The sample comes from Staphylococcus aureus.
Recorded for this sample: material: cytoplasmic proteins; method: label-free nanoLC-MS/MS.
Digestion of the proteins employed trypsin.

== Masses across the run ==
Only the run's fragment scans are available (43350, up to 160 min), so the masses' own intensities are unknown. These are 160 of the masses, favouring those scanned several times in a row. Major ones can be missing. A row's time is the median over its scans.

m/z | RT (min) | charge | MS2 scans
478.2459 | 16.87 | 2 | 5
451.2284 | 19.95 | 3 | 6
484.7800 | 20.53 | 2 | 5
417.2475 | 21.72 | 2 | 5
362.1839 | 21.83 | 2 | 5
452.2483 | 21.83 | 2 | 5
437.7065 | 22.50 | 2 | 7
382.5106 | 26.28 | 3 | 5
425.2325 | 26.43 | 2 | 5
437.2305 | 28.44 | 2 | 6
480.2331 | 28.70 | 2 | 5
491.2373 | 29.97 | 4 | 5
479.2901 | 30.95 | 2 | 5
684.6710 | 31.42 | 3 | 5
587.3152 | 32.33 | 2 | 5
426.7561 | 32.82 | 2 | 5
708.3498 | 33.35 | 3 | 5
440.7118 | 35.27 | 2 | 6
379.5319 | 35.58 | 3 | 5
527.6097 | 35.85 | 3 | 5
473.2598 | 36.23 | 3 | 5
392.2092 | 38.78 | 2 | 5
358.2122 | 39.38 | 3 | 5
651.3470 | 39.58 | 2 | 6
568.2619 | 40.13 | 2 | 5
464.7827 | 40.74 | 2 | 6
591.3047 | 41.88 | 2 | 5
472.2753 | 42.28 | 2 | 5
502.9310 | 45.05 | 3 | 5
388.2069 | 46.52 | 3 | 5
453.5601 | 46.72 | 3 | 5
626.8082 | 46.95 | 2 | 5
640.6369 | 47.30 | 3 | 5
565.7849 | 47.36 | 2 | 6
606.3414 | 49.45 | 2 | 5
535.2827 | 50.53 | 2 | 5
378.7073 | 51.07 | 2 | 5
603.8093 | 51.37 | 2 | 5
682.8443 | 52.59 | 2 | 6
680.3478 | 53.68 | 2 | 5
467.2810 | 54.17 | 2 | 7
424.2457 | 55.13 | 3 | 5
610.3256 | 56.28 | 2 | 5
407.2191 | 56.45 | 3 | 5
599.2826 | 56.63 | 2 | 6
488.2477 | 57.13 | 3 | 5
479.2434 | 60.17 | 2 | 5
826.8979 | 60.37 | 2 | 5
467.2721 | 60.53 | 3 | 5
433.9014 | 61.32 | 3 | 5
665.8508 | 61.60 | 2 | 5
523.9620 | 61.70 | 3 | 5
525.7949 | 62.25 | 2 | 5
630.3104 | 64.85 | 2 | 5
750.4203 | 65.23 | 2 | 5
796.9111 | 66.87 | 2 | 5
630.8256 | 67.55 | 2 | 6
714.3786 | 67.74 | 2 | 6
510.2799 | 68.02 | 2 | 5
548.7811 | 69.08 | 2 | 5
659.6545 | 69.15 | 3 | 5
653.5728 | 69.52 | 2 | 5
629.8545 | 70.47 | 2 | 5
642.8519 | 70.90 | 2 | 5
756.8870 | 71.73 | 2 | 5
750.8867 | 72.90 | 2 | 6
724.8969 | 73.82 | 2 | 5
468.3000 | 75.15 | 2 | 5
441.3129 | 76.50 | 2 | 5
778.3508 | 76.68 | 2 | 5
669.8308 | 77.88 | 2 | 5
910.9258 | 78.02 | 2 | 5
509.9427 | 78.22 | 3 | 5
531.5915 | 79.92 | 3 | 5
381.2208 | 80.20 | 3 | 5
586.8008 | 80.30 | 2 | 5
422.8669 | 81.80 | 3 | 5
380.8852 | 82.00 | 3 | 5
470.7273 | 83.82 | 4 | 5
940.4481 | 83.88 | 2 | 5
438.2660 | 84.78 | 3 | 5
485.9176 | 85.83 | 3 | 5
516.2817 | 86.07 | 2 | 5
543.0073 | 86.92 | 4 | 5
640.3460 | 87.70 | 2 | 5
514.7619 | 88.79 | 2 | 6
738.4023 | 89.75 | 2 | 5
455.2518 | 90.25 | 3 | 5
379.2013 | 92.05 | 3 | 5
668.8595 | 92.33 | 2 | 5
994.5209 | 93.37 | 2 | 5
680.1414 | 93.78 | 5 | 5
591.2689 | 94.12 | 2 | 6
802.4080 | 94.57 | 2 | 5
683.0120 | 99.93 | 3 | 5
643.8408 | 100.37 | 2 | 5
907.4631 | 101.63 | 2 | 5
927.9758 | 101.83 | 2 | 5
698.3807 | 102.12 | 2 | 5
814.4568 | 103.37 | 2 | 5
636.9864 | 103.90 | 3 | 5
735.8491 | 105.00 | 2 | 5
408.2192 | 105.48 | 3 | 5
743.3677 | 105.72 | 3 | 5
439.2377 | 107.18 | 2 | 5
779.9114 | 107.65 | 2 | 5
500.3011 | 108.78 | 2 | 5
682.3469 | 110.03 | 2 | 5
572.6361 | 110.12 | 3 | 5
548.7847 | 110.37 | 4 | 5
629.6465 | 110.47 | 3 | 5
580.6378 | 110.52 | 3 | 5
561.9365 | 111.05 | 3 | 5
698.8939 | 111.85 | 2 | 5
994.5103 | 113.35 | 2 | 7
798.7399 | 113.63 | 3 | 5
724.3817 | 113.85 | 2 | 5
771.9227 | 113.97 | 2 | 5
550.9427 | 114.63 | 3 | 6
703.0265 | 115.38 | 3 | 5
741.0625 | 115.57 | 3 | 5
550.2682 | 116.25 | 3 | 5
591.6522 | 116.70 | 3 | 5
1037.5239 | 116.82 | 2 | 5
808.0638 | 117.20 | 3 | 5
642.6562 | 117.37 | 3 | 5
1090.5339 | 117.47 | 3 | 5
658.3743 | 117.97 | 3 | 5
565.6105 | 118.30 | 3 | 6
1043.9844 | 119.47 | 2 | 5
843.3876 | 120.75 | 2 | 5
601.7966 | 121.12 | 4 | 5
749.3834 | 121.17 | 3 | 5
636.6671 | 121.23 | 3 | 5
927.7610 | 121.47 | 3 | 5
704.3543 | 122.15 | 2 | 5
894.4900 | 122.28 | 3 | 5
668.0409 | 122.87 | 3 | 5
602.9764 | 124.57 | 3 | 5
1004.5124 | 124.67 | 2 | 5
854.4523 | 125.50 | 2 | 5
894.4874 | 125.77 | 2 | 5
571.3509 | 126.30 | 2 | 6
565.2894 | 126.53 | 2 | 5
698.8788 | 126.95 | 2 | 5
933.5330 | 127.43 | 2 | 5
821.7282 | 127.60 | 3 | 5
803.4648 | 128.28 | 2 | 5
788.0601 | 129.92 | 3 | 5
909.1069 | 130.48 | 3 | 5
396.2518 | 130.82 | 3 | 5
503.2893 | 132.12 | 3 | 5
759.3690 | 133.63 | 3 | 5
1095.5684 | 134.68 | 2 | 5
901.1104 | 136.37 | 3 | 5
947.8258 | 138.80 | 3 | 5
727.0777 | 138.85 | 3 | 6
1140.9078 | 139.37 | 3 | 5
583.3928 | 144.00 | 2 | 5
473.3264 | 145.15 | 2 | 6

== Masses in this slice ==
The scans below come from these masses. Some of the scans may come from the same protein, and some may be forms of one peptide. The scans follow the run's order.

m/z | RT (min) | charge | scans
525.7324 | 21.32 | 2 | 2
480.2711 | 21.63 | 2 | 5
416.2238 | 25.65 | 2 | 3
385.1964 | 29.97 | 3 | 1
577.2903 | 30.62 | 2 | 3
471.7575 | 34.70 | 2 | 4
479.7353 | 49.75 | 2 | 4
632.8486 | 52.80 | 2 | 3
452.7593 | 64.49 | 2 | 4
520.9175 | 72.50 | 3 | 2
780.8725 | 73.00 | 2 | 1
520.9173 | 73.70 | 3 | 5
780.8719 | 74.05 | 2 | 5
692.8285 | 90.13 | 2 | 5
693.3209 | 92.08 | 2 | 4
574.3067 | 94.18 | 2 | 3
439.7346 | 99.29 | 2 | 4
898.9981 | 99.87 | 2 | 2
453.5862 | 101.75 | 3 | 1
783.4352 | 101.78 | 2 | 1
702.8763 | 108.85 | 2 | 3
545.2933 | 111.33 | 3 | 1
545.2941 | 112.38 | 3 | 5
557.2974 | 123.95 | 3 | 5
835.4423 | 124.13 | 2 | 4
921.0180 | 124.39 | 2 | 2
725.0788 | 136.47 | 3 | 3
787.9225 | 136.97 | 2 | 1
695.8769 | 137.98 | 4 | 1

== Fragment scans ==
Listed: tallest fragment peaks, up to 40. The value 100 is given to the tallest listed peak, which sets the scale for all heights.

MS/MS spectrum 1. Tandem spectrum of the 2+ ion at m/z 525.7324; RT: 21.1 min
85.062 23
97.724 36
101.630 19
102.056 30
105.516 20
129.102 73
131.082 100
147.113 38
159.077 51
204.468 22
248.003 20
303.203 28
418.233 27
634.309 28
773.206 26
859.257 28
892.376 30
Annotation:
| m/z | ion |
|---|---|
| 147.113 | y1 +K |
| 303.203 | y3 +GV |
| 418.233 | y4 +N(+0.98) |
| 634.309 | y6 +TD |
| 159.077 | b2 +SA |
| 129.102 | y1-H2O |
| 131.082 | a2 |
| 102.056 | imm. E |
Candidates: {"SAEETDN(+0.98)GVK": "98%"}

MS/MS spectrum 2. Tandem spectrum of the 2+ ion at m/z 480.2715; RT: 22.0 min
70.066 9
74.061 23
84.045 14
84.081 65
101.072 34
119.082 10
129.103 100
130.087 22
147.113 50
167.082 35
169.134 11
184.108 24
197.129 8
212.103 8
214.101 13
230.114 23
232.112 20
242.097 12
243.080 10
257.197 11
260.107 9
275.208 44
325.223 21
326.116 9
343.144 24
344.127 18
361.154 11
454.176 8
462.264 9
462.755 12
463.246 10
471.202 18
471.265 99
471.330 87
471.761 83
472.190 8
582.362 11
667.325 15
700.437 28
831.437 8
Annotation:
| m/z | ion |
|---|---|
| 147.113 | y1 +K |
| 275.208 | y2 +K |
| 471.330 | y4 +PV |
| 700.437 | y6 +TQ |
| 260.107 | b2 +QM |
| 361.154 | b3 +T |
| 129.103 | y1-H2O |
| 130.087 | y1-NH3 |
| 257.197 | y2-H2O |
| 582.362 | y5-NH3 |
| 242.097 | b2-H2O |
| 243.080 | b2-NH3 |
| 343.144 | b3-H2O |
| 344.127 | b3-NH3 |
| 471.202 | b4-H2O |
| 472.190 | b4-NH3 |
| 667.325 | b6-H2O |
| 101.072 | a1 |
| 232.112 | a2 |
| 471.265 | precursor-H2O^2 |
| 471.761 | precursor-NH3^2 |
| 169.134 | int PV-CO |
| 197.129 | int PV |
| 212.103 | int TQ-H2O |
| 230.114 | int TQ |
| 325.223 | int PVK |
| 70.066 | imm. P |
| 74.061 | imm. T |
| 84.045 | imm. Q-NH3 |
| 84.081 | imm. K-NH3 |
Candidates: {"QMTQPVKK": "99%"}

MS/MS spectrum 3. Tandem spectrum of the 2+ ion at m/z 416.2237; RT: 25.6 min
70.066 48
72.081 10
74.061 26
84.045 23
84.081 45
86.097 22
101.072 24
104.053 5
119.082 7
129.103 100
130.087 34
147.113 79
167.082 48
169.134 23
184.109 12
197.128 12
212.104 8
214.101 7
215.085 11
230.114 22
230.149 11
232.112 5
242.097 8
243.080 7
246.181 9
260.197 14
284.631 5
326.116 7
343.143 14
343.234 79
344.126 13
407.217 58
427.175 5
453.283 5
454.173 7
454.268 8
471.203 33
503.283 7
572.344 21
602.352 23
Against scan 2, this peptide measures about 128.10 Da lighter. Shared peaks include that scan's y1. Shifted by that mass: that scan's y4 to 343.234 (y3 here), y6 to 572.344 (y5 here).
Annotation:
| m/z | ion |
|---|---|
| 147.113 | y1 +K |
| 246.181 | y2 +V |
| 343.234 | y3 +P |
| 572.344 | y5 +TQ |
| 129.103 | y1-H2O |
| 130.087 | y1-NH3 |
| 453.283 | y4-H2O |
| 454.268 | y4-NH3 |
| 242.097 | b2-H2O |
| 243.080 | b2-NH3 |
| 343.143 | b3-H2O |
| 344.126 | b3-NH3 |
| 471.203 | b4-H2O |
| 101.072 | a1 |
| 232.112 | a2 |
| 407.217 | precursor-H2O^2 |
| 169.134 | int PV-CO |
| 197.128 | int PV |
| 212.104 | int TQ-H2O |
| 230.114 | int TQ |
| 70.066 | imm. P |
| 72.081 | imm. V |
| 74.061 | imm. T |
| 84.045 | imm. Q-NH3 |
| 84.081 | imm. K-NH3 |
| 104.053 | imm. M |
Candidates: {"QMTQPVK": "99%"}

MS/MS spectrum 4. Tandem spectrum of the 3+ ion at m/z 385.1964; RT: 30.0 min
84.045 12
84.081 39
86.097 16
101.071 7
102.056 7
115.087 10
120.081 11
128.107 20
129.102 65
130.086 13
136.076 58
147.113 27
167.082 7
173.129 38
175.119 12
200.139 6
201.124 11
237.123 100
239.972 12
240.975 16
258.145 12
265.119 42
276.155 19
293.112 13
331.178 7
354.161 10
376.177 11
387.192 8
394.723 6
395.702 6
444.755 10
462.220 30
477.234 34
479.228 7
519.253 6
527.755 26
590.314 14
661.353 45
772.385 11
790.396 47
Annotation:
| m/z | ion |
|---|---|
| 147.113 | y1 +K |
| 276.155 | y2 +E |
| 462.220 | y4 +GE |
| 590.314 | y5 +K |
| 661.353 | y6 +A |
| 331.178 | y6^2 |
| 790.396 | y7 +E |
| 395.702 | y7^2 |
| 477.234 | y8^2 +Y |
| 527.755 | y9^2 +T |
| 201.124 | b2 +VT |
| 129.102 | y1-H2O |
| 130.086 | y1-NH3 |
| 258.145 | y2-H2O |
| 387.192 | y3-H2O |
| 772.385 | y7-H2O |
| 173.129 | a2 |
| 200.139 | int AK |
| 237.123 | int TY-CO |
| 265.119 | int TY |
| 293.112 | int YE |
| 84.045 | imm. E-H2O |
| 84.081 | imm. K-NH3 |
| 102.056 | imm. E |
| 136.076 | imm. Y |
Candidates: {"VTYEAKGEEK": "99%"}

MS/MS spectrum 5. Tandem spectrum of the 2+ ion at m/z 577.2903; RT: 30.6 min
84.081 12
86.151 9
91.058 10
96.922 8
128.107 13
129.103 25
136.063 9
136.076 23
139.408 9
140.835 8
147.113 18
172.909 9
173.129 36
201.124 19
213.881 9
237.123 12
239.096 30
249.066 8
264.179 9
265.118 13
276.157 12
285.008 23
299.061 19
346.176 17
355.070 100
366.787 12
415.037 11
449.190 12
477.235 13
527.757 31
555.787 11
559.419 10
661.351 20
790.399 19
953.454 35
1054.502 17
The same neutral mass as scan 4, at another charge. Recurring here: scan 4's b2, y1, y2, y6, y7, y8^2 and y9^2.
Annotation:
| m/z | ion |
|---|---|
| 147.113 | y1 +K |
| 276.157 | y2 +E |
| 661.351 | y6 |
| 790.399 | y7 +E |
| 953.454 | y8 +Y |
| 477.235 | y8^2 |
| 1054.502 | y9 +T |
| 527.757 | y9^2 |
| 201.124 | b2 +VT |
| 129.103 | y1-H2O |
| 346.176 | b3-H2O |
| 173.129 | a2 |
| 84.081 | imm. K-NH3 |
| 136.076 | imm. Y |
Candidates: {"VTYEAKGEEK": "99%"}

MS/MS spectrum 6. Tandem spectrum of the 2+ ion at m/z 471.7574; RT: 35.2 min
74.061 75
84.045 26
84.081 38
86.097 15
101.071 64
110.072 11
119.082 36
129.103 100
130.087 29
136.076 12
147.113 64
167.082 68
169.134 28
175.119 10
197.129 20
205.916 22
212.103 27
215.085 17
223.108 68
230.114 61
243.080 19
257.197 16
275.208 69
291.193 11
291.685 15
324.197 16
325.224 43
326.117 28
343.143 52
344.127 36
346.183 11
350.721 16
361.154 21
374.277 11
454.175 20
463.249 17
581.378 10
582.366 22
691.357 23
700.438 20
Relative to scan 2, the neutral mass is about 17.03 Da lighter. Shared peaks include scan 2's y1, y2 and y6. Shifted by that mass: scan 2's b2 to 243.080, b3 to 344.127.
Annotation:
| m/z | ion |
|---|---|
| 147.113 | y1 +K |
| 275.208 | y2 +K |
| 374.277 | y3 +V |
| 700.438 | y6 +TQP |
| 350.721 | y6^2 |
| 243.080 | b2 +(-17.03)-QM |
| 344.127 | b3 +T |
| 129.103 | y1-H2O |
| 130.087 | y1-NH3 |
| 257.197 | y2-H2O |
| 582.366 | y5-NH3 |
| 291.685 | y5-NH3^2 |
| 326.117 | b3-H2O |
| 454.175 | b4-H2O |
| 84.045 | a1 |
| 215.085 | a2 |
| 463.249 | precursor-NH3^2 |
| 325.224 | int PVK |
| 343.143 | int MTQ-H2O |
| 361.154 | int MTQ |
| 74.061 | imm. T |
| 84.081 | imm. K-NH3 |
| 101.071 | imm. Q |
Candidates: {"(-17.03)-QMTQPVKK": "99%"}

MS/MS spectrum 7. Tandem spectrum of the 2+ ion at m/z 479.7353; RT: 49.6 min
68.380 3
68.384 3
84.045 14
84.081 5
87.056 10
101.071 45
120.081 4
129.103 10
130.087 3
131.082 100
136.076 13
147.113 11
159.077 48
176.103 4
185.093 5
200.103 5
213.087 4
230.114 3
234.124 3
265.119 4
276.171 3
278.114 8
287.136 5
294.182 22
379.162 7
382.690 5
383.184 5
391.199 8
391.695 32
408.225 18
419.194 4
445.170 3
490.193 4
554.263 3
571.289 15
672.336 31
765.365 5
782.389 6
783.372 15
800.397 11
Annotation:
| m/z | ion |
|---|---|
| 147.113 | y1 +K |
| 294.182 | y2 +F |
| 408.225 | y3 +N |
| 571.289 | y4 +Y |
| 672.336 | y5 +T |
| 800.397 | y6 +Q |
| 159.077 | b2 +SA |
| 287.136 | b3 +Q |
| 129.103 | y1-H2O |
| 130.087 | y1-NH3 |
| 276.171 | y2-H2O |
| 391.199 | y3-NH3 |
| 554.263 | y4-NH3 |
| 782.389 | y6-H2O |
| 783.372 | y6-NH3 |
| 391.695 | y6-H2O^2 |
| 131.082 | a2 |
| 200.103 | int AQ |
| 230.114 | int QT |
| 265.119 | int TY |
| 278.114 | int YN |
| 379.162 | int TYN |
| 84.045 | imm. Q-NH3 |
| 84.081 | imm. K-NH3 |
| 87.056 | imm. N |
| 101.071 | imm. Q |
| 120.081 | imm. F |
| 136.076 | imm. Y |
Candidates: {"SAQTYNFK": "99%"}

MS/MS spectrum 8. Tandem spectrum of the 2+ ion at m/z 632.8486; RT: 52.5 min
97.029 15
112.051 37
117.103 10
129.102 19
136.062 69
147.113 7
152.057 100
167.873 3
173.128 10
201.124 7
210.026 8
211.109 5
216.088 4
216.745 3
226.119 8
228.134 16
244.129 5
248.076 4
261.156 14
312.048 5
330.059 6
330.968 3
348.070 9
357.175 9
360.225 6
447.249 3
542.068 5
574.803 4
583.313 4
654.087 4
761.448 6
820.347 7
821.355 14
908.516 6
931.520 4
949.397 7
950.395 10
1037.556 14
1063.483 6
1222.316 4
Annotation:
| m/z | ion |
|---|---|
| 147.113 | y1 +K |
| 261.156 | y2 +N |
| 360.225 | y3 +V |
| 761.448 | y7 |
| 908.516 | y8 +F |
| 1037.556 | y9 +E |
| 583.313 | y10^2 +Q |
| 228.134 | b2 +VQ |
| 357.175 | b3 +E |
| 129.102 | y1-H2O |
| 244.129 | y2-NH3 |
| 574.803 | y10-NH3^2 |
| 211.109 | b2-NH3 |
Candidates: {"VQEFKSSVVNK": "99%"}

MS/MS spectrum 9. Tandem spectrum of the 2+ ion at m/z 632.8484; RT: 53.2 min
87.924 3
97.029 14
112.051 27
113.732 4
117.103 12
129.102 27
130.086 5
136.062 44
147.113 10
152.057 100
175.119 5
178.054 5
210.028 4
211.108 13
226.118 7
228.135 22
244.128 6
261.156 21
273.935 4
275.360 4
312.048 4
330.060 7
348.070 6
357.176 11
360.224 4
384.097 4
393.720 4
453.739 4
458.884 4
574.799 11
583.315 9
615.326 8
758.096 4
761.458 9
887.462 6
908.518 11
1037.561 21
Same precursor as scan 8. Shared peaks include that scan's b3, y1, y2, y3, y7, y8, y9 and y10^2.
Annotation:
| m/z | ion |
|---|---|
| 147.113 | y1 +K |
| 261.156 | y2 +N |
| 360.224 | y3 +V |
| 761.458 | y7 |
| 908.518 | y8 +F |
| 1037.561 | y9 +E |
| 583.315 | y10^2 +Q |
| 228.135 | b2 +VQ |
| 357.176 | b3 +E |
| 129.102 | y1-H2O |
| 130.086 | y1-NH3 |
| 244.128 | y2-NH3 |
| 574.799 | y10-NH3^2 |
| 211.108 | b2-NH3 |
| 887.462 | b8-H2O |
Candidates: {"VQEFKSSVVNK": "99%"}

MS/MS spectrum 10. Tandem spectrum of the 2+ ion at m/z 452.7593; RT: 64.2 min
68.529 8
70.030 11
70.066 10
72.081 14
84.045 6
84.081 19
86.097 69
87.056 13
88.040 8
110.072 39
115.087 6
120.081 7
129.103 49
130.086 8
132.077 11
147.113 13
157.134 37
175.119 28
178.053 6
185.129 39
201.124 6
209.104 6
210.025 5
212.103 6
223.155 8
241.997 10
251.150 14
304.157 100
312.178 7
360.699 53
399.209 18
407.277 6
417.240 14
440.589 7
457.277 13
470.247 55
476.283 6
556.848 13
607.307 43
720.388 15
Annotation:
| m/z | ion |
|---|---|
| 175.119 | y1 +R |
| 312.178 | y2 +H |
| 399.209 | y3 +S |
| 470.247 | y4 +A |
| 607.307 | y5 +H |
| 304.157 | y5^2 |
| 720.388 | y6 +L |
| 360.699 | y6^2 |
| 417.240 | y7^2 +L |
| 185.129 | b2 +AL |
| 157.134 | a2 |
| 209.104 | int HA |
| 223.155 | int LH-CO |
| 251.150 | int LH |
| 86.097 | imm. L/I |
| 110.072 | imm. H |
Candidates: {"ALLHASHR": "99%"}

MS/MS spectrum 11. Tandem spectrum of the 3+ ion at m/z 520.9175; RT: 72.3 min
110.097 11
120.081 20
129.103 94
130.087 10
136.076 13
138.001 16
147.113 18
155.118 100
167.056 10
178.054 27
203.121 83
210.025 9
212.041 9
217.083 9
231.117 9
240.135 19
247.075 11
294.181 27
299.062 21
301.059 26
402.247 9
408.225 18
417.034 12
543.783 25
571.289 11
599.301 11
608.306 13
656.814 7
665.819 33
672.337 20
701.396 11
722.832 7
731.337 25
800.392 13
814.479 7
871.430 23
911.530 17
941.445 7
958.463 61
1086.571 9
Relative to scan 7, this peptide measures about 602.27 Da heavier. Shared peaks include that scan's y1, y2, y3, y4, y5 and y6.
Annotation:
| m/z | ion |
|---|---|
| 147.113 | y1 +K |
| 294.181 | y2 +F |
| 408.225 | y3 +N |
| 571.289 | y4 +Y |
| 672.337 | y5 +T |
| 800.392 | y6 +Q |
| 871.430 | y7 +A |
| 958.463 | y8 +S |
| 543.783 | y9^2 +K |
| 608.306 | y10^2 +E |
| 665.819 | y11^2 +D |
| 731.337 | y12^2 +M |
| 231.117 | b2 +VM |
| 129.103 | y1-H2O |
| 130.087 | y1-NH3 |
| 941.445 | y8-NH3 |
| 599.301 | y10-H2O^2 |
| 656.814 | y11-H2O^2 |
| 722.832 | y12-NH3^2 |
| 203.121 | a2 |
| 247.075 | int MD |
| 120.081 | imm. F |
| 136.076 | imm. Y |
Candidates: {"VMDEKSAQTYNFK": "99%"}

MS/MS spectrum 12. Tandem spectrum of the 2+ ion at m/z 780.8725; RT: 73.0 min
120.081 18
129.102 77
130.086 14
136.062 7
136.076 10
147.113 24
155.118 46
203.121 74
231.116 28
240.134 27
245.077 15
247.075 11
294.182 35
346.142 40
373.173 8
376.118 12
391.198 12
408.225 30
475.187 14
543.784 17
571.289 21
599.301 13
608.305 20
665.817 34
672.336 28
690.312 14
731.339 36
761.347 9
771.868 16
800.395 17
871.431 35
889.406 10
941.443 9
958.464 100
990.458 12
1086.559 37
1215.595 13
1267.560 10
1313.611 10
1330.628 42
Same neutral mass as scan 11, in a different charge state. The peaks in common include that scan's y5, y6, y7, y8, y9^2, y10^2, y11^2 and y12^2.
Annotation:
| m/z | ion |
|---|---|
| 147.113 | y1 +K |
| 294.182 | y2 +F |
| 408.225 | y3 +N |
| 571.289 | y4 +Y |
| 672.336 | y5 +T |
| 800.395 | y6 +Q |
| 871.431 | y7 +A |
| 958.464 | y8 +S |
| 1086.559 | y9 +K |
| 543.784 | y9^2 |
| 1215.595 | y10 +E |
| 608.305 | y10^2 |
| 1330.628 | y11 +D |
| 665.817 | y11^2 |
| 731.339 | y12^2 +M |
| 231.116 | b2 +VM |
| 346.142 | b3 +D |
| 475.187 | b4 +E |
| 690.312 | b6 +KS |
| 761.347 | b7 +A |
| 889.406 | b8 +Q |
| 990.458 | b9 +T |
| 1267.560 | b11 +YN |
| 129.102 | y1-H2O |
| 130.086 | y1-NH3 |
| 391.198 | y3-NH3 |
| 941.443 | y8-NH3 |
| 599.301 | y10-H2O^2 |
| 1313.611 | y11-NH3 |
| 203.121 | a2 |
| 771.868 | precursor-H2O^2 |
| 245.077 | int DE |
| 247.075 | int MD |
| 373.173 | int DEK |
| 376.118 | int MDE |
| 120.081 | imm. F |
| 136.076 | imm. Y |
Candidates: {"VMDEKSAQTYNFK": "99%"}

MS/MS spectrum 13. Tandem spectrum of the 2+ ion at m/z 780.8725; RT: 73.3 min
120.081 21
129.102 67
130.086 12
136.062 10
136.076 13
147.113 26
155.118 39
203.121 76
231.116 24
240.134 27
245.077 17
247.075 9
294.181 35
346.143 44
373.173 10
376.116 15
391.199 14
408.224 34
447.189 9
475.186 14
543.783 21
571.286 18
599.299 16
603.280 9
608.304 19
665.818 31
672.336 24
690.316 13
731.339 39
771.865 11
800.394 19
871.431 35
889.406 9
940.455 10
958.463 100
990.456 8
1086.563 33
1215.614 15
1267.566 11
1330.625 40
The same precursor as scan 12 and at about the same time. Recurring here: that scan's y7, y8, y9, y9^2, y10^2, y11, y11^2 and y12^2.
Annotation:
| m/z | ion |
|---|---|
| 147.113 | y1 +K |
| 294.181 | y2 +F |
| 408.224 | y3 +N |
| 571.286 | y4 +Y |
| 672.336 | y5 +T |
| 800.394 | y6 +Q |
| 871.431 | y7 +A |
| 958.463 | y8 +S |
| 1086.563 | y9 +K |
| 543.783 | y9^2 |
| 608.304 | y10^2 +E |
| 1330.625 | y11 +D |
| 665.818 | y11^2 |
| 731.339 | y12^2 +M |
| 231.116 | b2 +VM |
| 346.143 | b3 +D |
| 475.186 | b4 +E |
| 603.280 | b5 +K |
| 690.316 | b6 +S |
| 889.406 | b8 +AQ |
| 990.456 | b9 +T |
| 1267.566 | b11 +YN |
| 129.102 | y1-H2O |
| 130.086 | y1-NH3 |
| 391.199 | y3-NH3 |
| 940.455 | y8-H2O |
| 599.299 | y10-H2O^2 |
| 203.121 | a2 |
| 447.189 | a4 |
| 771.865 | precursor-H2O^2 |
| 245.077 | int DE |
| 247.075 | int MD |
| 373.173 | int DEK |
| 376.116 | int MDE |
| 120.081 | imm. F |
| 136.076 | imm. Y |
Candidates: {"VMDEKSAQTYNFK": "99%"}

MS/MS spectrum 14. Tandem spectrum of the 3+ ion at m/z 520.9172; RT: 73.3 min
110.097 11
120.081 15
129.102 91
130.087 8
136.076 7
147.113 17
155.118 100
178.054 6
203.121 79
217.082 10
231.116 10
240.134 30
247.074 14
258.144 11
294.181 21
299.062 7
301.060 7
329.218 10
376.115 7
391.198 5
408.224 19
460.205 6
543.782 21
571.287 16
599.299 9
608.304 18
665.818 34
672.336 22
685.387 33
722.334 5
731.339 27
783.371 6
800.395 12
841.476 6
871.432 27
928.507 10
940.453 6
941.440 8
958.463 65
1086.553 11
The same neutral mass as scan 12, at another charge and at about the same time. Shared peaks include scan 12's y6, y7, y8, y9, y9^2, y10^2, y11^2 and y12^2.
Annotation:
| m/z | ion |
|---|---|
| 147.113 | y1 +K |
| 294.181 | y2 +F |
| 408.224 | y3 +N |
| 571.287 | y4 +Y |
| 672.336 | y5 +T |
| 800.395 | y6 +Q |
| 871.432 | y7 +A |
| 958.463 | y8 +S |
| 1086.553 | y9 +K |
| 543.782 | y9^2 |
| 608.304 | y10^2 +E |
| 665.818 | y11^2 +D |
| 731.339 | y12^2 +M |
| 231.116 | b2 +VM |
| 129.102 | y1-H2O |
| 130.087 | y1-NH3 |
| 391.198 | y3-NH3 |
| 783.371 | y6-NH3 |
| 940.453 | y8-H2O |
| 941.440 | y8-NH3 |
| 599.299 | y10-H2O^2 |
| 722.334 | y12-H2O^2 |
| 203.121 | a2 |
| 240.134 | int EK-H2O |
| 247.074 | int MD |
| 258.144 | int EK |
| 376.115 | int MDE |
| 460.205 | int DEKS |
| 120.081 | imm. F |
| 136.076 | imm. Y |
Candidates: {"VMDEKSAQTYNFK": "99%"}

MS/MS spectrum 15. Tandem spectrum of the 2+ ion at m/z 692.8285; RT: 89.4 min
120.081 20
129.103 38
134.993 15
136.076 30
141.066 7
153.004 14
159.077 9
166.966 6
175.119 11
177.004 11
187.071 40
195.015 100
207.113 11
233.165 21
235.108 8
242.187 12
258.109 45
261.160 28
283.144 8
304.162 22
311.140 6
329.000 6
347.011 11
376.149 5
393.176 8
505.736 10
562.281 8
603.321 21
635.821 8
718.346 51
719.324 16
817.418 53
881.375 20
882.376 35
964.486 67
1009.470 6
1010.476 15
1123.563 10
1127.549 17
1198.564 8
Annotation:
| m/z | ion |
|---|---|
| 175.119 | y1 +R |
| 603.321 | y5 |
| 718.346 | y6 +D |
| 817.418 | y7 +V |
| 964.486 | y8 +F |
| 1127.549 | y9 +Y |
| 187.071 | b2 +GE |
| 258.109 | b3 +A |
| 159.077 | a2 |
| 207.113 | int AY-CO |
| 235.108 | int AY |
| 283.144 | int YF-CO |
| 311.140 | int YF |
| 120.081 | imm. F |
| 136.076 | imm. Y |
Candidates: {"GEAYFVDNNSLR": "99%"}

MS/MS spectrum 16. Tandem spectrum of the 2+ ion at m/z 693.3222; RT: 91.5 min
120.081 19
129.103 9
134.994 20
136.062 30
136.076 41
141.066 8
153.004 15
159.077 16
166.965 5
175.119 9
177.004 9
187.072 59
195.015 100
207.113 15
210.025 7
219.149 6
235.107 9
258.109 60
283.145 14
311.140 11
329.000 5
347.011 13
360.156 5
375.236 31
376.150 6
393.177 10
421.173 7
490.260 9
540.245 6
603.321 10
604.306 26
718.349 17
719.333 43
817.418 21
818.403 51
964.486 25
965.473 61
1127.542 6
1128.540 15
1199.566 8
Against scan 15, the neutral mass is about 0.99 Da heavier. Shared peaks include scan 15's b2, b3 and y1. Shifted by that mass: that scan's y5 to 604.306, y6 to 719.333, y7 to 818.403, y8 to 965.473, y9 to 1128.540.
Annotation:
| m/z | ion |
|---|---|
| 175.119 | y1 +R |
| 375.236 | y3 +SL |
| 490.260 | y4 +N(+0.98) |
| 604.306 | y5 +N |
| 719.333 | y6 +D |
| 818.403 | y7 +V |
| 965.473 | y8 +F |
| 1128.540 | y9 +Y |
| 1199.566 | y10 +A |
| 187.072 | b2 +GE |
| 258.109 | b3 +A |
| 421.173 | b4 +Y |
| 159.077 | a2 |
| 393.177 | a4 |
| 207.113 | int AY-CO |
| 235.107 | int AY |
| 283.145 | int YF-CO |
| 311.140 | int YF |
| 120.081 | imm. F |
| 136.076 | imm. Y |
Candidates: {"GEAYFVDNN(+0.98)SLR": "95%"}

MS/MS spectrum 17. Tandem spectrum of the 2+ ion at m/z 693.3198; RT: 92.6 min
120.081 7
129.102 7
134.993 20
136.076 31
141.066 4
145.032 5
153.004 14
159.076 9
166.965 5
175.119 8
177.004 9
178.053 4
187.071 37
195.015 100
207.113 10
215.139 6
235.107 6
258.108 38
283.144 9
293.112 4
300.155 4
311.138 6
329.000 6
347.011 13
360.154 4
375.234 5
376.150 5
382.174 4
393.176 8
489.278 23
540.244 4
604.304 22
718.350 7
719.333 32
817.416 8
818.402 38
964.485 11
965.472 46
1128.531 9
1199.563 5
Same precursor as scan 16. A modification may sit on another residue here, which would move the fragments between the two sites. The peaks in common include scan 16's y1, y3, y5, y6, y7, y8, y9 and y10.
Annotation:
| m/z | ion |
|---|---|
| 175.119 | y1 +R |
| 375.234 | y3 +SL |
| 489.278 | y4 +N |
| 604.304 | y5 +N(+0.98) |
| 719.333 | y6 +D |
| 818.402 | y7 +V |
| 965.472 | y8 +F |
| 1128.531 | y9 +Y |
| 1199.563 | y10 +A |
| 187.071 | b2 +GE |
| 258.108 | b3 +A |
| 159.076 | a2 |
| 207.113 | int AY-CO |
| 235.107 | int AY |
| 283.144 | int YF-CO |
| 311.138 | int YF |
| 382.174 | int AYF |
| 120.081 | imm. F |
| 136.076 | imm. Y |
Candidates: {"GEAYFVDN(+0.98)NSLR": "95%"}

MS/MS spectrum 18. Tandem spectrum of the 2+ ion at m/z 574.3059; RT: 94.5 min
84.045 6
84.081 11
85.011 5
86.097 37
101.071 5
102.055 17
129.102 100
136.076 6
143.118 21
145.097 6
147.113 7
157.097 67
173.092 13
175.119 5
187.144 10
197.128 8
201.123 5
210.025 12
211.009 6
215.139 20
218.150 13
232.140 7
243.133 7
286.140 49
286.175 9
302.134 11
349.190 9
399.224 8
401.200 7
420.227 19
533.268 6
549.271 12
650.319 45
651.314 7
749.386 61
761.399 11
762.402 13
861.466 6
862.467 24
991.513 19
Annotation:
| m/z | ion |
|---|---|
| 147.113 | y1 +K |
| 218.150 | y2 +A |
| 349.190 | y3 +M |
| 420.227 | y4 +A |
| 549.271 | y5 +E |
| 650.319 | y6 +T |
| 749.386 | y7 +V |
| 862.467 | y8 +I |
| 991.513 | y9 +E |
| 157.097 | b2 +GV |
| 286.140 | b3 +E |
| 399.224 | b4 +I |
| 201.123 | y2-NH3 |
| 129.102 | a2 |
| 215.139 | int EI-CO |
| 243.133 | int EI |
| 302.134 | int TEA |
| 401.200 | int VTEA |
| 84.045 | imm. E-H2O |
| 84.081 | imm. K-NH3 |
| 86.097 | imm. L/I |
| 102.055 | imm. E |
Candidates: {"GVEIVTEAMAK": "99%"}

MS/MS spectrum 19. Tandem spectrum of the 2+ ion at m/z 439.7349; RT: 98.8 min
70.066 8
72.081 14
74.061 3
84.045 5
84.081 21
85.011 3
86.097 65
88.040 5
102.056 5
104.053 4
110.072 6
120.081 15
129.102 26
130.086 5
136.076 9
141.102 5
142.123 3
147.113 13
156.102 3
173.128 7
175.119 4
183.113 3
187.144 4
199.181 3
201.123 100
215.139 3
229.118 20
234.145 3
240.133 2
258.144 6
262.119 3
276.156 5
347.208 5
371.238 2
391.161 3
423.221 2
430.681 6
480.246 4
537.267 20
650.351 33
Annotation:
| m/z | ion |
|---|---|
| 147.113 | y1 +K |
| 276.156 | y2 +E |
| 423.221 | y3 +F |
| 480.246 | y4 +G |
| 537.267 | y5 +G |
| 650.351 | y6 +L |
| 229.118 | b2 +DI |
| 129.102 | y1-H2O |
| 130.086 | y1-NH3 |
| 258.144 | y2-H2O |
| 88.040 | a1 |
| 201.123 | a2 |
| 262.119 | int GGF |
| 391.161 | int GGFE |
| 84.045 | imm. E-H2O |
| 84.081 | imm. K-NH3 |
| 86.097 | imm. L/I |
| 102.056 | imm. E |
| 120.081 | imm. F |
Candidates: {"DILGGFEK": "99%"}

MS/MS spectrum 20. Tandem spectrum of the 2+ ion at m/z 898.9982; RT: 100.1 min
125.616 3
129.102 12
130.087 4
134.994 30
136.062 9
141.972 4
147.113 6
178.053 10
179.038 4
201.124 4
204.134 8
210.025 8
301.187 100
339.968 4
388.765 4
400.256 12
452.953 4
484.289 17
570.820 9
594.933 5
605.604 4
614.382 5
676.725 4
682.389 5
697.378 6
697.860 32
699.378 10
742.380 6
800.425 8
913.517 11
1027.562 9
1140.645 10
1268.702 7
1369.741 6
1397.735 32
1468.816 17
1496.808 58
Annotation:
| m/z | ion |
|---|---|
| 147.113 | y1 +K |
| 204.134 | y2 +G |
| 301.187 | y3 +P |
| 400.256 | y4 +V |
| 484.289 | b4 |
| 800.425 | b8 |
| 913.517 | b9 +L |
| 1027.562 | b10 +N |
| 1140.645 | b11 +L |
| 570.820 | b11^2 |
| 1268.702 | b12 +Q |
| 1397.735 | b13 +E |
| 699.378 | b13^2 |
| 1496.808 | b14 +V |
| 129.102 | y1-H2O |
| 130.087 | y1-NH3 |
| 1369.741 | a13 |
| 1468.816 | a14 |
Candidates: {"RVIDSTGALNLQEVPGK": "99%"}

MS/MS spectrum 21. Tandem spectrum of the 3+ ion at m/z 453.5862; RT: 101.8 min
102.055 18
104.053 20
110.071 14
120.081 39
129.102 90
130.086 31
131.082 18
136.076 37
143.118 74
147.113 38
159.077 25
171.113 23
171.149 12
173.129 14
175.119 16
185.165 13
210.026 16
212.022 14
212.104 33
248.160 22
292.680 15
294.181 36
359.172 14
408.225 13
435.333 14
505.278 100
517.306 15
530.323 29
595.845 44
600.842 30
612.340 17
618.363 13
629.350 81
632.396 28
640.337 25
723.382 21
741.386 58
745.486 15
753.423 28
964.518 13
Annotation:
| m/z | ion |
|---|---|
| 147.113 | y1 +K |
| 294.181 | y2 +F |
| 408.225 | y3 +N |
| 505.278 | y4 +P |
| 618.363 | y5 +I |
| 600.842 | y10^2 |
| 629.350 | y11^2 +G |
| 159.077 | b2 +TG |
| 612.340 | b6 |
| 741.386 | b7 +E |
| 129.102 | y1-H2O |
| 130.086 | y1-NH3 |
| 723.382 | b7-H2O |
| 131.082 | a2 |
| 212.104 | int PN |
| 359.172 | int PNF |
| 102.055 | imm. E |
| 120.081 | imm. F |
Candidates: {"TGSRPIEIPNFK": "99%"}

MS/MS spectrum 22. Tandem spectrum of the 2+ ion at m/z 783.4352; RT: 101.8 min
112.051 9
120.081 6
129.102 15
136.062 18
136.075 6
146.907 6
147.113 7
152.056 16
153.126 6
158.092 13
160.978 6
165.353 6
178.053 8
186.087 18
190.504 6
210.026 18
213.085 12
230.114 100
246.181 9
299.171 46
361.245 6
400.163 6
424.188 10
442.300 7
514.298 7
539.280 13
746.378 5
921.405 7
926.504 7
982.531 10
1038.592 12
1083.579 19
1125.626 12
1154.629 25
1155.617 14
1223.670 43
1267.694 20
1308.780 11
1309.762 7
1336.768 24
Annotation:
| m/z | ion |
|---|---|
| 230.114 | y2 +PN |
| 982.531 | y9 |
| 1083.579 | y10 +T |
| 1154.629 | y11 +A |
| 1267.694 | y12 +I |
| 186.087 | b2 +NA |
| 299.171 | b3 +I |
| 1223.670 | b12 |
| 1336.768 | b13 +I |
| 213.085 | y2-NH3 |
| 158.092 | a2 |
Candidates: {"NAIIATGSRPIEIPN": "99%"}

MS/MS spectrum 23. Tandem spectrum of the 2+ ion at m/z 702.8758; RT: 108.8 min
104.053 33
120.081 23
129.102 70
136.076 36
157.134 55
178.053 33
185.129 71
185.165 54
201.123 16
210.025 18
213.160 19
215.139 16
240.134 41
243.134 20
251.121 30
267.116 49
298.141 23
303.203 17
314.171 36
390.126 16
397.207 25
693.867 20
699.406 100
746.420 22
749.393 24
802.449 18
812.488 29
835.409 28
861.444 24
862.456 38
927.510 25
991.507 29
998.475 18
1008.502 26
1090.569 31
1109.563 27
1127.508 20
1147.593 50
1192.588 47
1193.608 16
Annotation:
| m/z | ion |
|---|---|
| 862.456 | y8 |
| 991.507 | y9 +E |
| 1090.569 | y10 +V |
| 1147.593 | y11 +G |
| 129.102 | y1-H2O |
| 201.123 | y2-NH3 |
| 240.134 | b2-H2O |
| 298.141 | b3-NH3 |
| 397.207 | b4-NH3 |
| 693.867 | precursor-H2O^2 |
| 104.053 | imm. M |
Candidates: {"EKGVEIVTEAMAK": "90%", "LAEYDIPAEVVGK isolated at M+1": "5%"}

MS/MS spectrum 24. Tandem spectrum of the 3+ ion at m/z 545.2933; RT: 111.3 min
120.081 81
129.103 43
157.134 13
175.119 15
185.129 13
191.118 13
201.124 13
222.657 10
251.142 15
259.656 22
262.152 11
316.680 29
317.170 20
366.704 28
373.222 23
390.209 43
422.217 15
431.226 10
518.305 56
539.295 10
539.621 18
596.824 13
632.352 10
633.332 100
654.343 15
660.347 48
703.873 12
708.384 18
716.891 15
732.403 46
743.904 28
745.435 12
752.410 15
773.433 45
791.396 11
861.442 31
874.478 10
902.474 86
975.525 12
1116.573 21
Annotation:
| m/z | ion |
|---|---|
| 175.119 | y1 +R |
| 262.152 | y2 +S |
| 390.209 | y3 +Q |
| 518.305 | y4 +K |
| 259.656 | y4^2 |
| 633.332 | y5 +D |
| 317.170 | y5^2 |
| 732.403 | y6 +V |
| 366.704 | y6^2 |
| 861.442 | y7 +E |
| 431.226 | y7^2 |
| 708.384 | y12^2 |
| 743.904 | y13^2 +A |
| 660.347 | b6 |
| 773.433 | b7 +L |
| 902.474 | b8 +E |
| 1116.573 | b10 +VD |
| 251.142 | y4-NH3^2 |
| 422.217 | y7-H2O^2 |
| 191.118 | a2 |
| 632.352 | a6 |
| 745.435 | a7 |
| 874.478 | a8 |
| 539.295 | precursor-H2O^3 |
| 539.621 | precursor-NH3^3 |
| 120.081 | imm. F |
Candidates: {"FADRGLLEVDKQSR": "99%"}

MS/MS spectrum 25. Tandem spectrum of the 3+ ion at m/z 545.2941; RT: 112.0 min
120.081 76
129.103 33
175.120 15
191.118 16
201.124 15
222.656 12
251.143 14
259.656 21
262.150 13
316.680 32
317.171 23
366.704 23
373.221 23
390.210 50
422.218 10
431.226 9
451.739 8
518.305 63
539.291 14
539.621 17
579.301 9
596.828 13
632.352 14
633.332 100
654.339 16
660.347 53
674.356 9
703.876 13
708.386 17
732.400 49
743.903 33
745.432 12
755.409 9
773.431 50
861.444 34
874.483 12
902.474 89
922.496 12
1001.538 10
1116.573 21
Same precursor as scan 24. Shared peaks include that scan's y5, y5^2, y6, y6^2, y7, y7^2, y12^2 and y13^2.
Annotation:
| m/z | ion |
|---|---|
| 175.120 | y1 +R |
| 262.150 | y2 +S |
| 390.210 | y3 +Q |
| 518.305 | y4 +K |
| 259.656 | y4^2 |
| 633.332 | y5 +D |
| 317.171 | y5^2 |
| 732.400 | y6 +V |
| 366.704 | y6^2 |
| 861.444 | y7 +E |
| 431.226 | y7^2 |
| 708.386 | y12^2 |
| 743.903 | y13^2 +A |
| 660.347 | b6 |
| 773.431 | b7 +L |
| 902.474 | b8 +E |
| 451.739 | b8^2 |
| 1001.538 | b9 +V |
| 1116.573 | b10 +D |
| 251.143 | y4-NH3^2 |
| 422.218 | y7-H2O^2 |
| 191.118 | a2 |
| 632.352 | a6 |
| 745.432 | a7 |
| 874.483 | a8 |
| 539.291 | precursor-H2O^3 |
| 539.621 | precursor-NH3^3 |
| 120.081 | imm. F |
Candidates: {"FADRGLLEVDKQSR": "99%"}

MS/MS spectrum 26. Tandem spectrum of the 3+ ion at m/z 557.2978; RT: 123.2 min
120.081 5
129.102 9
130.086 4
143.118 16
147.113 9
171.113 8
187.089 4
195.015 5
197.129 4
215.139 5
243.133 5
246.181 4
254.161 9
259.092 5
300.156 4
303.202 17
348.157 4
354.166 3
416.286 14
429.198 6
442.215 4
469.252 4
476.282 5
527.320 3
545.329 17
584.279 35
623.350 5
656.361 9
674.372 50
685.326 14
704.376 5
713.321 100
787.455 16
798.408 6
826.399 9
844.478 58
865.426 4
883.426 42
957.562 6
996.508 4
Annotation:
| m/z | ion |
|---|---|
| 147.113 | y1 +K |
| 246.181 | y2 +V |
| 303.202 | y3 +G |
| 416.286 | y4 +L |
| 545.329 | y5 +E |
| 674.372 | y6 +E |
| 787.455 | y7 +L |
| 844.478 | y8 +G |
| 957.562 | y9 +L |
| 254.161 | b2 +RP |
| 469.252 | b4 +NT |
| 584.279 | b5 +D |
| 713.321 | b6 +E |
| 826.399 | b7 +L |
| 883.426 | b8 +G |
| 442.215 | b8^2 |
| 996.508 | b9 +L |
| 129.102 | y1-H2O |
| 130.086 | y1-NH3 |
| 527.320 | y5-H2O |
| 656.361 | y6-H2O |
| 348.157 | b6-H2O^2 |
| 685.326 | a6 |
| 798.408 | a7 |
| 143.118 | int LG-CO |
| 171.113 | int LG |
| 215.139 | int EL-CO |
| 243.133 | int EL |
| 259.092 | int EE |
| 300.156 | int ELG |
| 429.198 | int GLEE |
Candidates: {"RPNTDELGLEELGVK": "99%"}

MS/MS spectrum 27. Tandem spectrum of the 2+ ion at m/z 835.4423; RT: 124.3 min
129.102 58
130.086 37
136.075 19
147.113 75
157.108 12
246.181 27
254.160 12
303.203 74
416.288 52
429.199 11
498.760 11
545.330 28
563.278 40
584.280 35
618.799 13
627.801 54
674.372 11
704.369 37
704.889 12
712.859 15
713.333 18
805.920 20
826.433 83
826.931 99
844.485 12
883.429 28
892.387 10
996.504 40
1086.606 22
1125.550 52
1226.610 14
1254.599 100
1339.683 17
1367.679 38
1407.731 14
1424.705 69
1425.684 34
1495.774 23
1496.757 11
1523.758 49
Same neutral mass as scan 26, at another charge. Recurring here: scan 26's b9, y1, y2, y3, y4, y5, y6 and y8.
Annotation:
| m/z | ion |
|---|---|
| 147.113 | y1 +K |
| 246.181 | y2 +V |
| 303.203 | y3 +G |
| 416.288 | y4 +L |
| 545.330 | y5 +E |
| 674.372 | y6 +E |
| 844.485 | y8 +GL |
| 1086.606 | y10 +EL |
| 254.160 | b2 +RP |
| 584.280 | b5 +NTD |
| 883.429 | b8 +ELG |
| 996.504 | b9 +L |
| 498.760 | b9^2 |
| 1125.550 | b10 +E |
| 563.278 | b10^2 |
| 1254.599 | b11 +E |
| 627.801 | b11^2 |
| 1367.679 | b12 +L |
| 1424.705 | b13 +G |
| 712.859 | b13^2 |
| 1523.758 | b14 +V |
| 129.102 | y1-H2O |
| 130.086 | y1-NH3 |
| 1495.774 | y14-H2O |
| 1496.757 | y14-NH3 |
| 618.799 | b11-H2O^2 |
| 1339.683 | a12 |
| 826.433 | precursor-H2O^2 |
| 826.931 | precursor-NH3^2 |
| 429.199 | int GLEE |
Candidates: {"RPNTDELGLEELGVK": "99%"}

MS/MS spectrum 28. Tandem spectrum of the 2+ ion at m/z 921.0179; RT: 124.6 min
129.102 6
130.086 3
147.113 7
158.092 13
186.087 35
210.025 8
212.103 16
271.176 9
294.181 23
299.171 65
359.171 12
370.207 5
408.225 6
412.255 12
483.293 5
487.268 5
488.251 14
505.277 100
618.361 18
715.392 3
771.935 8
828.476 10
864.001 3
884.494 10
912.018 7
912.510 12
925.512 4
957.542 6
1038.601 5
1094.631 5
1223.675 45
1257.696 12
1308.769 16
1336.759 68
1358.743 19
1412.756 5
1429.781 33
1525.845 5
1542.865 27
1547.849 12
Against scan 22, the neutral mass is about 275.17 Da heavier. Recurring here: scan 22's b2, b3, b12 and b13. Shifted by that mass: that scan's y2 to 505.277 (y4 here), y9 to 1257.696 (y11 here), y10 to 1358.743 (y12 here), y11 to 1429.781 (y13 here), y12 to 1542.865 (y14 here).
Annotation:
| m/z | ion |
|---|---|
| 147.113 | y1 +K |
| 294.181 | y2 +F |
| 408.225 | y3 +N |
| 505.277 | y4 +P |
| 618.361 | y5 +I |
| 957.542 | y8 +PIE |
| 1257.696 | y11 +GSR |
| 1358.743 | y12 +T |
| 1429.781 | y13 +A |
| 715.392 | y13^2 |
| 1542.865 | y14 +I |
| 771.935 | y14^2 |
| 828.476 | y15^2 +I |
| 864.001 | y16^2 +A |
| 186.087 | b2 +NA |
| 299.171 | b3 +I |
| 412.255 | b4 +I |
| 483.293 | b5 +A |
| 884.494 | b9 |
| 1094.631 | b11 +PI |
| 1223.675 | b12 +E |
| 1336.759 | b13 +I |
| 1547.849 | b15 +PN |
| 129.102 | y1-H2O |
| 130.086 | y1-NH3 |
| 487.268 | y4-H2O |
| 488.251 | y4-NH3 |
| 1412.756 | y13-NH3 |
| 1525.845 | y14-NH3 |
| 158.092 | a2 |
| 271.176 | a3 |
| 1308.769 | a13 |
| 912.018 | precursor-H2O^2 |
| 912.510 | precursor-NH3^2 |
| 212.103 | int PN |
| 359.171 | int PNF |
Candidates: {"NAIIATGSRPIEIPNFK": "99%"}

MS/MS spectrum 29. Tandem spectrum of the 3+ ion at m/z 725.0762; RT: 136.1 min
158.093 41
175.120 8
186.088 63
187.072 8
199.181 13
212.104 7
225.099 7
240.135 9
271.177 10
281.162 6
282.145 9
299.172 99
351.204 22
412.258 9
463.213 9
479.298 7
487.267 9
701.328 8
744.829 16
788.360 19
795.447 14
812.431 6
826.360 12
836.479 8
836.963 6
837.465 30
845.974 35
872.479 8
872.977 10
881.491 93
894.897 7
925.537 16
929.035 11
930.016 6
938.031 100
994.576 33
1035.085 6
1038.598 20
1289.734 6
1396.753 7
Relative to scan 28, this peptide measures about 332.19 Da heavier. Recurring here: scan 28's b2, b3 and b4. Shifted by that mass, divided by the ion's charge: scan 28's y1 to 479.298 (y4 here), y4 to 837.465 (y7 here), y8 to 1289.734 (y11 here), y13^2 to 881.491 (y16^2 here), y14^2 to 938.031 (y17^2 here).
Annotation:
| m/z | ion |
|---|---|
| 351.204 | y3 +FGK |
| 479.298 | y4 +K |
| 837.465 | y7 +PNF |
| 1289.734 | y11 |
| 795.447 | y14^2 +GSR |
| 845.974 | y15^2 +T |
| 881.491 | y16^2 +A |
| 938.031 | y17^2 +I |
| 994.576 | y18^2 +I |
| 186.088 | b2 +NA |
| 299.172 | b3 +I |
| 412.258 | b4 +I |
| 836.963 | y15-H2O^2 |
| 872.479 | y16-H2O^2 |
| 872.977 | y16-NH3^2 |
| 929.035 | y17-H2O^2 |
| 281.162 | b3-H2O |
| 282.145 | b3-NH3 |
| 158.093 | a2 |
| 271.177 | a3 |
| 212.104 | int PN |
| 487.267 | int PNFK |
Candidates: {"NAIIATGSRPIEIPNFKFGK": "90%"}

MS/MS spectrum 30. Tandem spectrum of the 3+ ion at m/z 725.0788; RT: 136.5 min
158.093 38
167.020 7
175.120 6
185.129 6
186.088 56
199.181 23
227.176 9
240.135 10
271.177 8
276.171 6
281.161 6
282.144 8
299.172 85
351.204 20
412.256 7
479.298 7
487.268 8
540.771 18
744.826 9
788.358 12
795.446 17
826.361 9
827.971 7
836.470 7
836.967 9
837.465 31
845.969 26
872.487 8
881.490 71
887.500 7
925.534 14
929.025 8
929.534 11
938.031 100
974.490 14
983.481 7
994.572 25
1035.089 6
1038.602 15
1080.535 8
The same precursor as scan 29 and at about the same time. Shared peaks include scan 29's y3, y4, y7, y14^2, y15^2, y16^2, y17^2 and y18^2.
Annotation:
| m/z | ion |
|---|---|
| 351.204 | y3 +FGK |
| 479.298 | y4 +K |
| 837.465 | y7 +PNF |
| 795.446 | y14^2 |
| 845.969 | y15^2 +T |
| 881.490 | y16^2 +A |
| 938.031 | y17^2 +I |
| 994.572 | y18^2 +I |
| 186.088 | b2 +NA |
| 299.172 | b3 +I |
| 412.256 | b4 +I |
| 836.967 | y15-H2O^2 |
| 872.487 | y16-H2O^2 |
| 929.025 | y17-H2O^2 |
| 281.161 | b3-H2O |
| 282.144 | b3-NH3 |
| 158.093 | a2 |
| 271.177 | a3 |
| 185.129 | int AI |
| 199.181 | int II-CO |
| 227.176 | int II |
| 276.171 | int FK |
| 487.268 | int PNFK |
| 929.534 | y17-H2O^2 isotope |
Candidates: {"NAIIATGSRPIEIPNFKFGK": "90%"}

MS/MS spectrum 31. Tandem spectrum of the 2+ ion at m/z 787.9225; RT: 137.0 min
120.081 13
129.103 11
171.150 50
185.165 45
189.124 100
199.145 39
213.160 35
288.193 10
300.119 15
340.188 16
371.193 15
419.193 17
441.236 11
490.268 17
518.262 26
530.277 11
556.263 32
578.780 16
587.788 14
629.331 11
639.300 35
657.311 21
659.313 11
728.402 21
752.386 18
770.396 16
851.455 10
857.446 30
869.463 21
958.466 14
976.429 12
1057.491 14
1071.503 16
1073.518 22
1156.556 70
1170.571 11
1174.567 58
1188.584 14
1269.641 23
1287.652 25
Annotation:
| m/z | ion |
|---|---|
| 189.124 | y2 +IG |
| 288.193 | y3 +V |
| 199.145 | b2 +VV |
| 371.193 | b4 +GD |
| 518.262 | b5 +F |
| 728.402 | b7 +PI |
| 857.446 | b8 +E |
| 1073.518 | b10 +TD |
| 1174.567 | b11 +T |
| 1287.652 | b12 +I |
| 1156.556 | b11-H2O |
| 1269.641 | b12-H2O |
| 171.150 | a2 |
| 490.268 | a5 |
| 185.165 | int IV-CO |
| 213.160 | int IV |
| 340.188 | int PIE |
| 419.193 | int VGDF |
| 441.236 | int PIET |
| 556.263 | int PIETD |
| 657.311 | int PIETDT |
| 120.081 | imm. F |
Candidates: {"VVGDFPIETDTIVIG": "99%"}

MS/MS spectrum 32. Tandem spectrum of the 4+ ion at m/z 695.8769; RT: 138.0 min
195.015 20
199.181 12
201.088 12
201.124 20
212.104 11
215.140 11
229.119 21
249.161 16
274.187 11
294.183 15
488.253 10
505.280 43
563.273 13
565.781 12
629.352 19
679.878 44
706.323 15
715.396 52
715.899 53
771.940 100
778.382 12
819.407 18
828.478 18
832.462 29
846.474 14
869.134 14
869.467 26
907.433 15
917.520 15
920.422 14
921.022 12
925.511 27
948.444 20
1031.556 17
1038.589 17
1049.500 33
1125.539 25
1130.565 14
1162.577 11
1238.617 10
Against scan 28, this peptide measures about 939.46 Da heavier. Shared peaks include that scan's y2, y4, y13^2, y14^2 and y15^2. Shifted by that mass: that scan's b2 to 1125.539 (b10 here), b3 to 1238.617 (b11 here).
Annotation:
| m/z | ion |
|---|---|
| 294.183 | y2 +FK |
| 505.280 | y4 +PN |
| 629.352 | y11^2 |
| 679.878 | y12^2 +T |
| 715.396 | y13^2 +A |
| 771.940 | y14^2 +I |
| 828.478 | y15^2 +I |
| 921.022 | y17^2 +NA |
| 1125.539 | b10 |
| 563.273 | b10^2 |
| 1238.617 | b11 +I |
| 488.253 | y4-NH3 |
| 212.104 | int PN |
| 715.899 | y13^2 isotope |
Candidates: {"SAQTYNFKNAIIATGSRPIEIPNFK": "90%"}

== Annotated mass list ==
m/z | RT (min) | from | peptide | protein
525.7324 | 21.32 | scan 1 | SAEETDN(+0.98)GVK | pdhD
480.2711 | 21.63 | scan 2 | QMTQPVKK | pdhD
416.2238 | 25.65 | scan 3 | QMTQPVK | pdhD
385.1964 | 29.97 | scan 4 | VTYEAKGEEK | pdhD
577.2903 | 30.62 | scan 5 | VTYEAKGEEK | pdhD
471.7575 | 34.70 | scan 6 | (-17.03)-QMTQPVKK | pdhD
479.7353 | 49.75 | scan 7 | SAQTYNFK | pdhD
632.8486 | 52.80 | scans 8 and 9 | VQEFKSSVVNK | pdhD
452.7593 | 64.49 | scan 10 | ALLHASHR | pdhD
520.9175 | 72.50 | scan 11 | VMDEKSAQTYNFK | pdhD
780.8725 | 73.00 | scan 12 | VMDEKSAQTYNFK | pdhD
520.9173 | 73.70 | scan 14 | VMDEKSAQTYNFK | pdhD
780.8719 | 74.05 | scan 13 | VMDEKSAQTYNFK | pdhD
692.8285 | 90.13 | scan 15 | GEAYFVDNNSLR | pdhD
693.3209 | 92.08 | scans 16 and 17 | GEAYFVDN(+0.98)NSLR | pdhD
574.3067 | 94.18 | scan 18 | GVEIVTEAMAK | pdhD
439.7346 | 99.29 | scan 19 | DILGGFEK | pdhD
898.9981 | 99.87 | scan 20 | RVIDSTGALNLQEVPGK | pdhD
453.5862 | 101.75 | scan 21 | TGSRPIEIPNFK | pdhD
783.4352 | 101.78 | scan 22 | NAIIATGSRPIEIPN | pdhD
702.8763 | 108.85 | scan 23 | EKGVEIVTEAMAK | pdhD
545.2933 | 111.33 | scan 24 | FADRGLLEVDKQSR | pdhD
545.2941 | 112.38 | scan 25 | FADRGLLEVDKQSR | pdhD
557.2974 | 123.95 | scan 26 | RPNTDELGLEELGVK | pdhD
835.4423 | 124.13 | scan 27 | RPNTDELGLEELGVK | pdhD
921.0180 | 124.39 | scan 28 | NAIIATGSRPIEIPNFK | pdhD
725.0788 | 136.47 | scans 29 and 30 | NAIIATGSRPIEIPNFKFGK | pdhD
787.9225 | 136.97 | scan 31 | VVGDFPIETDTIVIG | pdhD
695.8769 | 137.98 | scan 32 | SAQTYNFKNAIIATGSRPIEIPNFK | pdhD

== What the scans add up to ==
- Scans 1, 2, 3, 4, 5, 6, 7, 8, 9, 10, 11, 12, 13, 14, 15, 16, 17, 18, 19, 20, 21, 22, 23, 24, 25, 26, 27, 28, 29, 30, 31 and 32: 21 peptides of Dihydrolipoyl dehydrogenase (pdhD, P0A0E8). These scans cover residues 2-16, 57-64, 88-98, 117-178, 210-225, 229-261 and 275-303 of its 468 residues.